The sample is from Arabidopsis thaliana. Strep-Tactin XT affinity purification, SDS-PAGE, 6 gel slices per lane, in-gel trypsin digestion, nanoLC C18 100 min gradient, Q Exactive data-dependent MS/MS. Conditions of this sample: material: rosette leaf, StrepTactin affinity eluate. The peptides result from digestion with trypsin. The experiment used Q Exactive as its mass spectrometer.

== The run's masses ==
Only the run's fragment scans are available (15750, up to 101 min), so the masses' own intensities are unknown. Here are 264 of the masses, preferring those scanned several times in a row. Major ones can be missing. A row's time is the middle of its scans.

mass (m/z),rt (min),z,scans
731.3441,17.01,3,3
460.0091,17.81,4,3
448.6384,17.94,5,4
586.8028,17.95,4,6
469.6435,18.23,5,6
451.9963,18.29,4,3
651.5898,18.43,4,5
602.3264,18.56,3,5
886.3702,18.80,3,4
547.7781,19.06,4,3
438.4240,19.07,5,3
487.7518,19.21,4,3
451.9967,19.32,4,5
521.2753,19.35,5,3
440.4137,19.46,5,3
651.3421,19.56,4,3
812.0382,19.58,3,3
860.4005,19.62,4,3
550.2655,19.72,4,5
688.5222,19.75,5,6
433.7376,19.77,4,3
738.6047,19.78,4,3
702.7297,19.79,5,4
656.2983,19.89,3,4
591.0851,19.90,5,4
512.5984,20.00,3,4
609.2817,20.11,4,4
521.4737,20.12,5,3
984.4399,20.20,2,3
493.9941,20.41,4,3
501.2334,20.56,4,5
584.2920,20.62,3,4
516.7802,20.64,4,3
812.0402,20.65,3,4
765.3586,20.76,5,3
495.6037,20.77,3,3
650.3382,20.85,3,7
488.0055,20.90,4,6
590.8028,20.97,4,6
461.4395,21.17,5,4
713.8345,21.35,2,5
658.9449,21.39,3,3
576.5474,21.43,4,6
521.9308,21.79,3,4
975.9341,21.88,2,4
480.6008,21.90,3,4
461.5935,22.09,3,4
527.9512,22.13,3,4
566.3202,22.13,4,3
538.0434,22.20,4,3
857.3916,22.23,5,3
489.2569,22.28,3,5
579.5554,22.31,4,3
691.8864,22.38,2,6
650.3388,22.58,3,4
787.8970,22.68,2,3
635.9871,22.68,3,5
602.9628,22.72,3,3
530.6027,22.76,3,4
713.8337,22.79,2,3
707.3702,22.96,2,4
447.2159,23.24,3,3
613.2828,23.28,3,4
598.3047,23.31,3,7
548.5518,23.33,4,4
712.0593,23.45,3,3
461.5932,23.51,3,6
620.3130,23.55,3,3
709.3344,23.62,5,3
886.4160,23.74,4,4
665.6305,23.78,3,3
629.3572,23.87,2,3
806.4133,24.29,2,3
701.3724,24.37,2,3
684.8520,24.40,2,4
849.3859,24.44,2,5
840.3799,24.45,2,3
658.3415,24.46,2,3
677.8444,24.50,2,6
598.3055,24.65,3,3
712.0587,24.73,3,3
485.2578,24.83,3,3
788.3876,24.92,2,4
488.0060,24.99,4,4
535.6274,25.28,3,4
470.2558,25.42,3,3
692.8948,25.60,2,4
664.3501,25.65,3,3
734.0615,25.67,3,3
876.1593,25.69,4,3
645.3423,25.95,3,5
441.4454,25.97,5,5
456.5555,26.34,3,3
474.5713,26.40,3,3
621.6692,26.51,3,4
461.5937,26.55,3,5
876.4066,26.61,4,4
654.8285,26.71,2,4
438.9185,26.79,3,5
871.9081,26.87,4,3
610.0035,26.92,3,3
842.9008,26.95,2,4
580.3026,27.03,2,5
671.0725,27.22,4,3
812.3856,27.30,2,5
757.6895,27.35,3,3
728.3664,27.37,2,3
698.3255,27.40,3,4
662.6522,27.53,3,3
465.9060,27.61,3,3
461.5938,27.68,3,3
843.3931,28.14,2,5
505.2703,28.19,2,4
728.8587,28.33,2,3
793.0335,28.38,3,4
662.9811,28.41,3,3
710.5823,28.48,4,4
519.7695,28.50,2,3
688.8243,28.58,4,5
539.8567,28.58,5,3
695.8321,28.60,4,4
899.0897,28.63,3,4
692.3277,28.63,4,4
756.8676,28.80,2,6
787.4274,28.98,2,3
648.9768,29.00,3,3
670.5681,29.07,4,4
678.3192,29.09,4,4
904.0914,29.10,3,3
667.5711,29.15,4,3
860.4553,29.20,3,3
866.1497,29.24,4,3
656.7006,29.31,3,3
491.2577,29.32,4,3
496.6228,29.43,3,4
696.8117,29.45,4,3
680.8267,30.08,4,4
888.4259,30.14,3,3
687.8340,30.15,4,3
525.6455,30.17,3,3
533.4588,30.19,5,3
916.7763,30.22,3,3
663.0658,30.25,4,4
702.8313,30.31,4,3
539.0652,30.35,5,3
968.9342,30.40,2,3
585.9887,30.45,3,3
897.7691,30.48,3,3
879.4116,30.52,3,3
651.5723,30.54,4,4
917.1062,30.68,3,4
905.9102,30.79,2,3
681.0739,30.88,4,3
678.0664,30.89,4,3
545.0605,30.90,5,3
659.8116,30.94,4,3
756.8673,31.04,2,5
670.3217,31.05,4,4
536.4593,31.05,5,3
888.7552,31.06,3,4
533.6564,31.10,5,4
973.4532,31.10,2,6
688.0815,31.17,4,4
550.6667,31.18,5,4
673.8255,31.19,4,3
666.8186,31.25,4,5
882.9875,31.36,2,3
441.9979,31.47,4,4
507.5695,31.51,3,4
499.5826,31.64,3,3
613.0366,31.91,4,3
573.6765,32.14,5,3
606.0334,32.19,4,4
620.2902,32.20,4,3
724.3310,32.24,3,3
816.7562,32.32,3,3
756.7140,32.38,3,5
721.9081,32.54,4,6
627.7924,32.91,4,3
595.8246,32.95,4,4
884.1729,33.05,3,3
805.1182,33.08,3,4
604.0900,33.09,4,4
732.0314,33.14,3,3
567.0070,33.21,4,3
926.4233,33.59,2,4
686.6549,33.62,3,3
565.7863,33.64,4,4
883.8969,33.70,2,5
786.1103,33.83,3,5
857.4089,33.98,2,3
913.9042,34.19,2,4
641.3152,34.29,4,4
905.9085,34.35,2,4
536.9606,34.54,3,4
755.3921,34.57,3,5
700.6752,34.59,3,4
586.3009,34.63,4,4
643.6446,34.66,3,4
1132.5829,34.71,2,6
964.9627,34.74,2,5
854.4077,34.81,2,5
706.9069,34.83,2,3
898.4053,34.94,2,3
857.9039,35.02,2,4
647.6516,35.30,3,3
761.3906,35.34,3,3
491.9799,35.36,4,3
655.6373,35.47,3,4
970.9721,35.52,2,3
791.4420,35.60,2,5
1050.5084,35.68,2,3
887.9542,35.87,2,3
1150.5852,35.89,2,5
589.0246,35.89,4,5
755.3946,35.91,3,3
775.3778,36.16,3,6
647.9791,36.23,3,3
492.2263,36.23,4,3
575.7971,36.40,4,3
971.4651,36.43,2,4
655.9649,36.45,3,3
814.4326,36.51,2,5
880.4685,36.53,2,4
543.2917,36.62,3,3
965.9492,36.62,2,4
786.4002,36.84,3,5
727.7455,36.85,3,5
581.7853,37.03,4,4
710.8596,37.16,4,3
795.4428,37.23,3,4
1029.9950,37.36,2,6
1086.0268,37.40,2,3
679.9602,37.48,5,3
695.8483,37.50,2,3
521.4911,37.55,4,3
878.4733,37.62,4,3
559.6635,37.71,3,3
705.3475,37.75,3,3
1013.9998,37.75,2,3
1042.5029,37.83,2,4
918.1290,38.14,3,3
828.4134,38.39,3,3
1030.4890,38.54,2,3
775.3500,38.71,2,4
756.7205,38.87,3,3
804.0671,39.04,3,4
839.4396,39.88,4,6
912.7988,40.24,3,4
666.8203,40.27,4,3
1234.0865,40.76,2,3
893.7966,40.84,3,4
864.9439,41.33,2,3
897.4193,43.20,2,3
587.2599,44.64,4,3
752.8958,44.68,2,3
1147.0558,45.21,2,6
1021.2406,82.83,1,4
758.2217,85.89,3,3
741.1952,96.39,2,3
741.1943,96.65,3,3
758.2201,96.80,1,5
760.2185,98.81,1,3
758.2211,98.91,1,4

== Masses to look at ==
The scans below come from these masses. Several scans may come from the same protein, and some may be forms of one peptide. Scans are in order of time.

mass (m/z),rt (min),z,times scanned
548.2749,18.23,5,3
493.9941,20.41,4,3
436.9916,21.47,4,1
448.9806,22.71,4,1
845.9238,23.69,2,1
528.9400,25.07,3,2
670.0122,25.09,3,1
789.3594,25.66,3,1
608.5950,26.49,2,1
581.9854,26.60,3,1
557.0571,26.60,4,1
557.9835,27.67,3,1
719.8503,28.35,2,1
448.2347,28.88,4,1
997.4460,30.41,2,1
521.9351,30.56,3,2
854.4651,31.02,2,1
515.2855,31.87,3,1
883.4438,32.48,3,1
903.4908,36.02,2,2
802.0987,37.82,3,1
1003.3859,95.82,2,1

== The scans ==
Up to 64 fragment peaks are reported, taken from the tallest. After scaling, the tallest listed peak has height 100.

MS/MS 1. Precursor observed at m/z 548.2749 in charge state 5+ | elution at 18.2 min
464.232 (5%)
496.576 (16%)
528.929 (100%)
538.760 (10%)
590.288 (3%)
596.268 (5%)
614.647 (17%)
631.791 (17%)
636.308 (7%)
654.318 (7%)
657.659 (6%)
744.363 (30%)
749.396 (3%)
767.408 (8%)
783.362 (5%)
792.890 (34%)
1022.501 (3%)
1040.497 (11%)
Peptide: IGTHGTSLESGIPPKADGSEGRPSSSGR [fairly confident, 90%]
Source protein: Brefeldin A-inhibited guanine nucleotide-exchange protein 5 (BIG5, F4IXW2)
Explained peaks: 464.232 (y14+++), 496.576 (y15+++), 528.929 (y16+++), 538.760 (y11++), 590.288 (y6), 596.268 (y12++), 614.647 (y19+++), 631.791 (y13++), 636.308 (b7-H2O), 654.318 (b7), 657.659 (y20+++), 744.363 (y15++), 749.396 (b8-H2O), 767.408 (b8), 792.890 (y16++), 1022.501 (b11-H2O), 1040.497 (b11)

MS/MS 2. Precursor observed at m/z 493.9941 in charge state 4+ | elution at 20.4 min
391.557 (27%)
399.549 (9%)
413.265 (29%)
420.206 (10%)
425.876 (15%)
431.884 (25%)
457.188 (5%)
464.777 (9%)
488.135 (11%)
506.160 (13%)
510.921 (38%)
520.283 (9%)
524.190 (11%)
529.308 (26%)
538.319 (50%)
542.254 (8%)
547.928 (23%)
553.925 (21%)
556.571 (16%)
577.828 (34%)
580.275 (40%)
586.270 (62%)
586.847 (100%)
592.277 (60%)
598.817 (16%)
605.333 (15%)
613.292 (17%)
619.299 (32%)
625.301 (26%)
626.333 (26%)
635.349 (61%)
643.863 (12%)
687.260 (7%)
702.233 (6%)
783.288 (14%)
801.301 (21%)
Peptide: not identified

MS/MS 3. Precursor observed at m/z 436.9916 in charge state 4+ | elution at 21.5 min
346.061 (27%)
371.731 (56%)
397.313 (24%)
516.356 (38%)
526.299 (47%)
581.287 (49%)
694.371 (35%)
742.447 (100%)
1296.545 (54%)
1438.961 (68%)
Peptide: LLMHAQPPDPELQKK [tentative, 60%]
Source protein: AP-2 complex subunit alpha-1 (ALPHA-ADR, Q8LPL6) (or a close relative), if the peptide is right
Explained peaks: 371.731 (y6++), 516.356 (y4), 526.299 (y9++), 742.447 (y6)

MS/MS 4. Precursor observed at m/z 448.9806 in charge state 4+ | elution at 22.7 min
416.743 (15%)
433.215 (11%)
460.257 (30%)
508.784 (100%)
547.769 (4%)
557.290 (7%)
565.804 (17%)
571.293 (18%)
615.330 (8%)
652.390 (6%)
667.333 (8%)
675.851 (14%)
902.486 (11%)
Peptide: VVDEGYNPSYGARPLR [fairly confident, 90%]
Source protein: Chaperone protein ClpC1, chloroplastic (CLPC1, Q9FI56)
Explained peaks: 416.743 (y7++), 460.257 (y8++), 508.784 (y9++), 557.290 (y10-NH3++), 565.804 (y10++), 652.390 (y6-NH3), 667.333 (y12-NH3++), 675.851 (y12++), 902.486 (y8-NH3)

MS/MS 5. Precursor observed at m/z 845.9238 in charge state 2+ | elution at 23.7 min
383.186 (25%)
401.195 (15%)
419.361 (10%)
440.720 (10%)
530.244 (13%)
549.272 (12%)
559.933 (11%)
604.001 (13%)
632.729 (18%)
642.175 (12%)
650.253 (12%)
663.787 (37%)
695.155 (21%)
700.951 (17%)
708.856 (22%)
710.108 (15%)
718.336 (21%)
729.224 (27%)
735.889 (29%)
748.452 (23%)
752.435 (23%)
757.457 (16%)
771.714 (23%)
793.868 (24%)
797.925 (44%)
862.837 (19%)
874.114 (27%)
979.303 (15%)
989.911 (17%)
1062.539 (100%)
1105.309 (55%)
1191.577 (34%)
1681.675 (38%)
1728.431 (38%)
Peptide: unassigned

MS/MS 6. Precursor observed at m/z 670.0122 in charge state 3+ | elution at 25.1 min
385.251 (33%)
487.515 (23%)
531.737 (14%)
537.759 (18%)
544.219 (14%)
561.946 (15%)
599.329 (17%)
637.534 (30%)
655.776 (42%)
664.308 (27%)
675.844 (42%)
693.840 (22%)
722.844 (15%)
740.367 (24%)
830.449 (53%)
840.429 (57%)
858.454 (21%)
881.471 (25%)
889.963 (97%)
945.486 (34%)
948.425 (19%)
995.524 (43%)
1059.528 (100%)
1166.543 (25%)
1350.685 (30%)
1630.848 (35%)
Peptide: TQVTVEYKNDGGAM(ox)IPIR [fairly confident, 90%]
Source protein: S-adenosylmethionine synthase 3 (METK3, Q9SJL8)
Explained peaks: 385.251 (y3), 675.844 (y12++), 740.367 (y13++), 830.449 (y8), 840.429 (y15++), 889.963 (y16++), 945.486 (y9), 995.524 (y10-CH4SO), 1059.528 (y10), 1350.685 (y12)

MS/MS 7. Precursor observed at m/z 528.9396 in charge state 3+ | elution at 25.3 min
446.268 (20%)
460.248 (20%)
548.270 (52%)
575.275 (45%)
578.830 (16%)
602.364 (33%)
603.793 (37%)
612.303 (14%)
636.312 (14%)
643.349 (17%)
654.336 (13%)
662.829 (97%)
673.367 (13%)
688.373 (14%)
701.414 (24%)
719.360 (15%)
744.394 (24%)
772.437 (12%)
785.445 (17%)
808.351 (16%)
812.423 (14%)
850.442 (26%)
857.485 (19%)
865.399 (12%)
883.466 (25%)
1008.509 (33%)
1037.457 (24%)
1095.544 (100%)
Peptide: FLTQSGTFKDGDLR [confident, 99%]
Source protein: Mitogen-activated protein kinase kinase 2 (MKK2, Q9S7U9) (or a close relative)
Explained peaks: 460.248 (y4), 548.270 (y10++), 575.275 (y5), 603.793 (y11-NH3++), 612.303 (y11++), 662.829 (y12++), 719.360 (y13++), 850.442 (y7), 865.399 (b8-NH3), 1008.509 (y9), 1095.544 (y10)

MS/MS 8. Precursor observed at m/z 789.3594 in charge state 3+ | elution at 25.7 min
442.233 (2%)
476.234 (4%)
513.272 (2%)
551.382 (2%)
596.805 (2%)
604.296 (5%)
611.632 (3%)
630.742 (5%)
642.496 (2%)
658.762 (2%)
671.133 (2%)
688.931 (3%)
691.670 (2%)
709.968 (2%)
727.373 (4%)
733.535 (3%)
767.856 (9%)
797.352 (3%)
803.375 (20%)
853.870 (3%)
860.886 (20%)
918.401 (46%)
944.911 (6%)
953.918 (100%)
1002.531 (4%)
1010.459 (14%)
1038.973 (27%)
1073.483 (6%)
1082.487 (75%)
Peptide: TTSGLADDASNSEDRLEGAAEEK [confident, 99%]
Source protein: Brefeldin A-inhibited guanine nucleotide-exchange protein 5 (BIG5, F4IXW2)
Explained peaks: 442.233 (b5-H2O), 476.234 (y4), 513.272 (b6-H2O), 604.296 (y6), 767.856 (y14++), 803.375 (y15++), 860.886 (y16++), 918.401 (y17++), 944.911 (y18-H2O++), 953.918 (y18++), 1002.531 (y9), 1010.459 (y19++), 1038.973 (y20++), 1073.483 (y21-H2O++), 1082.487 (y21++)

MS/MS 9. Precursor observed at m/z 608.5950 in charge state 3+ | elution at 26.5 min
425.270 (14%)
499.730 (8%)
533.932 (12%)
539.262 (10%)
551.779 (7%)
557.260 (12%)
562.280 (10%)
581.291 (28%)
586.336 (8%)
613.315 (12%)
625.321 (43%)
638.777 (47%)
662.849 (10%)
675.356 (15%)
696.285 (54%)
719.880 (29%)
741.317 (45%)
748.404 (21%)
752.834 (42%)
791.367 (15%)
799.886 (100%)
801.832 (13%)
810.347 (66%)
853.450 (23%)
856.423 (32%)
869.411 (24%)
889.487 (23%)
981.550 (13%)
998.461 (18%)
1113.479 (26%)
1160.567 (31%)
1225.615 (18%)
Peptide: GFDLDYDEKDSSYNR [confident, 99%]
Source protein: Chaperone protein ClpC1, chloroplastic (CLPC1, Q9FI56)
Explained peaks: 499.730 (y8++), 539.262 (y4), 638.777 (y10++), 696.285 (y11++), 741.317 (y6), 752.834 (y12++), 801.832 (y13-NH3++), 810.347 (y13++), 869.411 (y7), 998.461 (y8), 1113.479 (y9)

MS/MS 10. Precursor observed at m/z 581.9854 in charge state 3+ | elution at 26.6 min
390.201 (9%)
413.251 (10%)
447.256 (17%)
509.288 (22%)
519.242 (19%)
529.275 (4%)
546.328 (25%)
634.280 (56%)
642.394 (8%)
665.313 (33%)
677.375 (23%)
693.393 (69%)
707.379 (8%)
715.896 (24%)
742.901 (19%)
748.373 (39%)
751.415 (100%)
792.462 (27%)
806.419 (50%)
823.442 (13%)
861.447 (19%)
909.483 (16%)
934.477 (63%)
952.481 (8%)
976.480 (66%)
Peptide: ELAGRPAEQVFVNSVK [fairly confident, 90%]
Source protein: Brefeldin A-inhibited guanine nucleotide-exchange protein 5 (BIG5, F4IXW2)
Explained peaks: 447.256 (y4), 509.288 (b5-H2O), 546.328 (y5), 677.375 (b7-H2O), 693.393 (y6), 707.379 (y13-NH3++), 715.896 (y13++), 742.901 (y14-NH3++), 751.415 (y14++), 792.462 (y7), 806.419 (b8-H2O), 934.477 (b9-H2O), 952.481 (b9)

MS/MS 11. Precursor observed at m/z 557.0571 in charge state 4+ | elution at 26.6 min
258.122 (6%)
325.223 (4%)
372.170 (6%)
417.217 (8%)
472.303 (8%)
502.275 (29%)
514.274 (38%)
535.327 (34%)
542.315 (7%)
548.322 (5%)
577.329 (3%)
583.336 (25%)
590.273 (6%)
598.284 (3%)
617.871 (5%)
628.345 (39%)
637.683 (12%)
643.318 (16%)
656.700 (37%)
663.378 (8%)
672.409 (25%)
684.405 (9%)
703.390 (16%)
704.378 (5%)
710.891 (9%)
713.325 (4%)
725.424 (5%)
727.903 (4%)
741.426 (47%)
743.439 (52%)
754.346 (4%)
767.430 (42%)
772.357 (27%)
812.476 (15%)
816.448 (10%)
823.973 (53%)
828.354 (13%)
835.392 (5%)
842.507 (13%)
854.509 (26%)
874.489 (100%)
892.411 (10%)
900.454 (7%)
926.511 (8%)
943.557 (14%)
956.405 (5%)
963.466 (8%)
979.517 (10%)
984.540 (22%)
Peptide: SGLGYTIIRPGPLKEEPGGQR [confident, 99%]
Source protein: Protein HIGH CHLOROPHYLL FLUORESCENCE PHENOTYPE 173, chloroplastic (HCF173, Q8W4D6)
Explained peaks: 417.217 (y4), 514.274 (y5), 583.336 (y16+++), 637.683 (y17+++), 643.318 (y6), 656.700 (y18+++), 663.378 (b13++), 710.891 (y13++), 754.346 (y7-H2O), 767.430 (y14++), 772.357 (y7), 823.973 (y15++), 874.489 (y16++), 900.454 (y8), 984.540 (y18++)

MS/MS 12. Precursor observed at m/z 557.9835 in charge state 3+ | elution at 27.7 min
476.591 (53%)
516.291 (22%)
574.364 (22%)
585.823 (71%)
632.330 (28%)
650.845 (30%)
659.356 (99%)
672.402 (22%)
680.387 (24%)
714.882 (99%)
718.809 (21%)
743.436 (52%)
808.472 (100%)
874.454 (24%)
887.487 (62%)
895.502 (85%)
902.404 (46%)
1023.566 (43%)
Peptide: LLQFFQSPHASLRK [fairly confident, 90%]
Source protein: Transportin-1 (TRN1, Q8H0U4)
Explained peaks: 574.364 (y5), 585.823 (y10++), 650.845 (y11-NH3++), 659.356 (y11++), 714.882 (y12-NH3++), 808.472 (y7), 895.502 (y8), 1023.566 (y9)

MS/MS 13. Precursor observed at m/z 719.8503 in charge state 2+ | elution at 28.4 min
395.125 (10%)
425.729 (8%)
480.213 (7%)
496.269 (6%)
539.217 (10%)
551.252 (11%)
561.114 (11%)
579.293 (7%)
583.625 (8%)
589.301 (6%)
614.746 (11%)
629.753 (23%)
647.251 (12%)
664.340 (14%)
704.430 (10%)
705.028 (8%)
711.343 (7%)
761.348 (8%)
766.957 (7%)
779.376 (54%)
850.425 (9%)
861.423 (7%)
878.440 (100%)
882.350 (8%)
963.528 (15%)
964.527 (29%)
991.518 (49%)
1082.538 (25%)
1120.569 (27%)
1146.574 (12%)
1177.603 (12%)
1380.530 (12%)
Peptide: none found

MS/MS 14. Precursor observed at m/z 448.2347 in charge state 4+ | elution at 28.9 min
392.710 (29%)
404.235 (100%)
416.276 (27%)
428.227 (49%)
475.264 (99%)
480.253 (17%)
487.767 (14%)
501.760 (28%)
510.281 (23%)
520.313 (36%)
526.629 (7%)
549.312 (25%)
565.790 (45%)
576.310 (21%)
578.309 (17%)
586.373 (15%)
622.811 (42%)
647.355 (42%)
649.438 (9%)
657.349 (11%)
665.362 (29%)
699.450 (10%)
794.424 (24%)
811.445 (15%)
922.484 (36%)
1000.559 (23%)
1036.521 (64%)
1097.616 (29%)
Peptide: AHPDLIHAFQNAAATGR [fairly confident, 90%]
Source protein: Clustered mitochondria protein homolog (AT9943_LOCUS13402, A0A7G2EQQ3)
Explained peaks: 392.710 (b7++), 428.227 (b8++), 475.264 (y5), 501.760 (b9++), 565.790 (b10++), 576.310 (PDLIH internal), 622.811 (b11++), 647.355 (b6)

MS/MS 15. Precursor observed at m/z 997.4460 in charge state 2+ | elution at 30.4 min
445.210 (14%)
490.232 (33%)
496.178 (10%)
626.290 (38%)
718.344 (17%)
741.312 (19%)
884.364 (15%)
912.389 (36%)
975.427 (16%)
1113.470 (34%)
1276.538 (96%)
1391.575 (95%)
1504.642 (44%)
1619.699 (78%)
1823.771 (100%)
Peptide: (cam)-IGFDLDYDEKDSSYNR [tentative, 40%]
Source protein: Chaperone protein ClpC1, chloroplastic (CLPC1, Q9FI56), if the peptide is right
Explained peaks: 490.232 (b4), 626.290 (y5), 718.344 (b6), 741.312 (y6), 912.389 (y15++), 1113.470 (y9), 1276.538 (y10), 1391.575 (y11), 1504.642 (y12), 1619.699 (y13), 1823.771 (y15)

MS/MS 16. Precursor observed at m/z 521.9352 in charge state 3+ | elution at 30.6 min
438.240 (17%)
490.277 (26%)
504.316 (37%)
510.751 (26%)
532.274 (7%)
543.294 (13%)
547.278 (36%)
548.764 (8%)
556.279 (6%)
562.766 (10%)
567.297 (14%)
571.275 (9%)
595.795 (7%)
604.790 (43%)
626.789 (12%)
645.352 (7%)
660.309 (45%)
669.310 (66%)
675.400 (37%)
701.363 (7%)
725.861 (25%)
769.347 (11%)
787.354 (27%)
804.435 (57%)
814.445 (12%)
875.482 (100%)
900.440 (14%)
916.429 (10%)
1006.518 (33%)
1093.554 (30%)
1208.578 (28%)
Peptide: LLEDSMAEK(cam)MLAR [fairly confident, 85%]
Source protein: Chaperone protein ClpC1, chloroplastic (CLPC1, Q9FI56)
Explained peaks: 438.240 (y7++), 490.277 (y4), 547.278 (y9++), 595.795 (y10-H2O++), 604.790 (y10++), 660.309 (y11-H2O++), 669.310 (y11++), 675.400 (y5), 725.861 (y12++), 804.435 (y6), 875.482 (y7), 1006.518 (y8), 1093.554 (y9), 1208.578 (y10)

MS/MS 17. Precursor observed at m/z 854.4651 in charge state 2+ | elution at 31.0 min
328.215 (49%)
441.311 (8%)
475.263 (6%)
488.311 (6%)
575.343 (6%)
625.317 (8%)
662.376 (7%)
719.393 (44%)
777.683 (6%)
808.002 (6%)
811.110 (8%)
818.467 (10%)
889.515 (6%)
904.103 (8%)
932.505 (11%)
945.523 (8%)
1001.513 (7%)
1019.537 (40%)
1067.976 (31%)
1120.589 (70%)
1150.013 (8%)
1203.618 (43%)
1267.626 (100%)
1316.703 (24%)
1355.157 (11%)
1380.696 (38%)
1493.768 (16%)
Peptide: TLLIM(ox)TSNVGSSVIEK [confident, 99%]
Source protein: Chaperone protein ClpC1, chloroplastic (CLPC1, Q9FI56) (or a close relative)
Explained peaks: 441.311 (b4), 475.263 (LIM(ox)T internal), 488.311 (y4), 575.343 (y5), 625.317 (y12-H2O++), 662.376 (y6), 719.393 (y7), 818.467 (y8), 932.505 (y9), 1001.513 (y10-H2O), 1019.537 (y10), 1120.589 (y11), 1267.626 (y12), 1316.703 (y13-CH4SO), 1380.696 (y13), 1493.768 (y14)

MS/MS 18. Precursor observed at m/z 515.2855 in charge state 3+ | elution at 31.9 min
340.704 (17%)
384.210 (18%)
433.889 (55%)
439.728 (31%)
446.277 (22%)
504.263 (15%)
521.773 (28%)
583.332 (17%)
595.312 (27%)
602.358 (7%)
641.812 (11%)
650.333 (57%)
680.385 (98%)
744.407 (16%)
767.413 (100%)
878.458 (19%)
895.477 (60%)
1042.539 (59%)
Against scan 12, this peptide measures about 128.09 Da lighter. Shifted by that mass, divided by the ion's charge: scan 12's y5 to 446.277 (y4 here), y7 to 680.385 (y6 here), y8 to 767.413 (y7 here), y9 to 895.477 (y8 here), y10++ to 521.773 (y9++ here).
Peptide: LLQFFQSPHASLR [confident, 99%]
Source protein: Transportin-1 (TRN1, Q8H0U4)
Explained peaks: 384.210 (y7++), 439.728 (y8-NH3++), 446.277 (y4), 521.773 (y9++), 583.332 (y5), 595.312 (y10++), 650.333 (y11-H2O++), 680.385 (y6), 767.413 (y7), 878.458 (y8-NH3), 895.477 (y8), 1042.539 (y9)

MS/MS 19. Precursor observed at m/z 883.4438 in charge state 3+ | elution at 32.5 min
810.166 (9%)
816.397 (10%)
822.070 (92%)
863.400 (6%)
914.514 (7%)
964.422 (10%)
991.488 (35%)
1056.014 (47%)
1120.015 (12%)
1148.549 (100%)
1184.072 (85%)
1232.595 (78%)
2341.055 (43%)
Peptide: ALPAGQETDFILVSC(cam)TGSGVEANRR [tentative, 60%]
Source protein: Protein HIGH CHLOROPHYLL FLUORESCENCE PHENOTYPE 173, chloroplastic (HCF173, Q8W4D6), if the peptide is right
Explained peaks: 822.070 (y23+++), 991.488 (y18++), 1056.014 (y19++), 1148.549 (y21++), 1184.072 (y22++), 1232.595 (y23++)

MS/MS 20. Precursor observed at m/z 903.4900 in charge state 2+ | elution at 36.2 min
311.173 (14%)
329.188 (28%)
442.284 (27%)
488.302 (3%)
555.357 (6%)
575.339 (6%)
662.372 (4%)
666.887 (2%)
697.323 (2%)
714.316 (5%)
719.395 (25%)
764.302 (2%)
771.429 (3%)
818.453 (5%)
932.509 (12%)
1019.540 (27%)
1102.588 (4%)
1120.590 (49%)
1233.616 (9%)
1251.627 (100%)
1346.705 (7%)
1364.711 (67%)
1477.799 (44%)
Relative to scan 17, the neutral mass is about 98.05 Da heavier. The peaks in common include scan 17's y4, y5, y6, y7, y8, y9, y10 and y11.
Peptide: NTLLIMTSNVGSSVIEK [confident, 99%]
Source protein: Chaperone protein ClpC1, chloroplastic (CLPC1, Q9FI56) (or a close relative)
Explained peaks: 311.173 (b3-H2O), 329.188 (b3), 488.302 (y4), 555.357 (b5), 575.339 (y5), 662.372 (y6), 719.395 (y7), 818.453 (y8), 932.509 (y9), 1019.540 (y10), 1102.588 (y11-H2O), 1120.590 (y11), 1233.616 (y12-H2O), 1251.627 (y12), 1346.705 (y13-H2O), 1364.711 (y13), 1477.799 (y14)

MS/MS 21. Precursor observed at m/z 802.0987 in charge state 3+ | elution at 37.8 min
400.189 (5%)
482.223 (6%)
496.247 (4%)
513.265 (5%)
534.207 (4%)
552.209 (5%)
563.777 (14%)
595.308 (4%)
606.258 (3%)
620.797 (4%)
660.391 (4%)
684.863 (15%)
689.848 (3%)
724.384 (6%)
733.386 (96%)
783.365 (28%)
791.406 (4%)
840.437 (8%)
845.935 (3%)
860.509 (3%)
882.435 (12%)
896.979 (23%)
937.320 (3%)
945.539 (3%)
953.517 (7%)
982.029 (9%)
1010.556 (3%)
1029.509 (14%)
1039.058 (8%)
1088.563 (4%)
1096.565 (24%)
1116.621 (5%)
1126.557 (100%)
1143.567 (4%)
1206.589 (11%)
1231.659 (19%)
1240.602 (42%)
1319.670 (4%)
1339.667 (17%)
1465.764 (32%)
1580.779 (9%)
Peptide: VLDNGLLVDPHDQQSISEALLK [confident, 99%]
Source protein: Sucrose-phosphate synthase 1 (SPS1, Q94BT0)
Explained peaks: 482.223 (b5-NH3), 595.308 (b6-NH3), 660.391 (y6), 684.863 (y12++), 724.384 (y13-H2O++), 733.386 (y13++), 840.437 (y15++), 860.509 (y8), 896.979 (y16++), 953.517 (y17++), 982.029 (y18++), 1039.058 (y19++), 1096.565 (y20++), 1116.621 (y10), 1231.659 (y11), 1465.764 (y13), 1580.779 (y14)

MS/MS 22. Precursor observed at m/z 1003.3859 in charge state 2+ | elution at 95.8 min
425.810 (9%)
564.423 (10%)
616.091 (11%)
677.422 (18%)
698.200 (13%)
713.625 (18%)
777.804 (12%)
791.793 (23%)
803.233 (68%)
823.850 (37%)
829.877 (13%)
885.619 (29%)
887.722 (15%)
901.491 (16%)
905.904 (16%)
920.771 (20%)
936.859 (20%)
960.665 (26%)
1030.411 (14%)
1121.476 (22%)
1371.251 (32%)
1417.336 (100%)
Peptide: none found

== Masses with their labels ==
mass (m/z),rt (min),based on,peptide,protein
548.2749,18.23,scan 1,IGTHGTSLESGIPPKADGSEGRPSSSGR,BIG5
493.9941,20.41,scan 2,unknown,-
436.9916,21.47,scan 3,LLMHAQPPDPELQKK (uncertain),"ALPHA-ADR (or a close relative), if the peptide is right"
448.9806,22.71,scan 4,VVDEGYNPSYGARPLR,CLPC1
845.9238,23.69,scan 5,unknown,-
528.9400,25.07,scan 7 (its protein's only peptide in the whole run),FLTQSGTFKDGDLR,MKK2 (or a close relative) (rests on one peptide)
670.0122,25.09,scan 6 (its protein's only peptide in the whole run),TQVTVEYKNDGGAM(ox)IPIR,METK3 (rests on one peptide)
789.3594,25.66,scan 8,TTSGLADDASNSEDRLEGAAEEK,BIG5
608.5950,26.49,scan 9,GFDLDYDEKDSSYNR,CLPC1
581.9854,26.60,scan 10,ELAGRPAEQVFVNSVK,BIG5
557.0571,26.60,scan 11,SGLGYTIIRPGPLKEEPGGQR,HCF173
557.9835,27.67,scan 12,LLQFFQSPHASLRK,TRN1
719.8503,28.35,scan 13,unknown,-
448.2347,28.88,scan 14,AHPDLIHAFQNAAATGR,Clustered mitochondria protein homolog (A0A7G2EQQ3)
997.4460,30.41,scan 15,(cam)-IGFDLDYDEKDSSYNR (only a guess),"CLPC1, if the peptide is right"
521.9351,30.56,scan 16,LLEDSMAEK(cam)MLAR,CLPC1
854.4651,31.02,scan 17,TLLIM(ox)TSNVGSSVIEK,CLPC1 (or a close relative)
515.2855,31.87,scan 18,LLQFFQSPHASLR,TRN1
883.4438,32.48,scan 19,ALPAGQETDFILVSC(cam)TGSGVEANRR (uncertain),"HCF173, if the peptide is right"
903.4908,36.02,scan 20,NTLLIMTSNVGSSVIEK,CLPC1 (or a close relative)
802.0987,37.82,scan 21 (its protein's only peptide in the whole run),VLDNGLLVDPHDQQSISEALLK,SPS1 (rests on one peptide)
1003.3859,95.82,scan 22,unknown,-

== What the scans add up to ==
- Scans 1, 8 and 10: 3 peptides of Brefeldin A-inhibited guanine nucleotide-exchange protein 5 (BIG5, F4IXW2). These scans cover residues 973-988, 1442-1469 and 1624-1646 of its 1739 residues.
- Scans 4, 9, 16, 17 and 20: 5 peptides of Chaperone protein ClpC1, chloroplastic (CLPC1, Q9FI56). These scans cover residues 751-767, 773-787, 854-869 and 875-887 of its 929 residues. 2 of the peptides could also come from a close relative. Scan 15 may belong here too.
- Scans 12 and 18: 2 peptides of Transportin-1 (TRN1, Q8H0U4). These scans cover residues 186-199 of its 891 residues.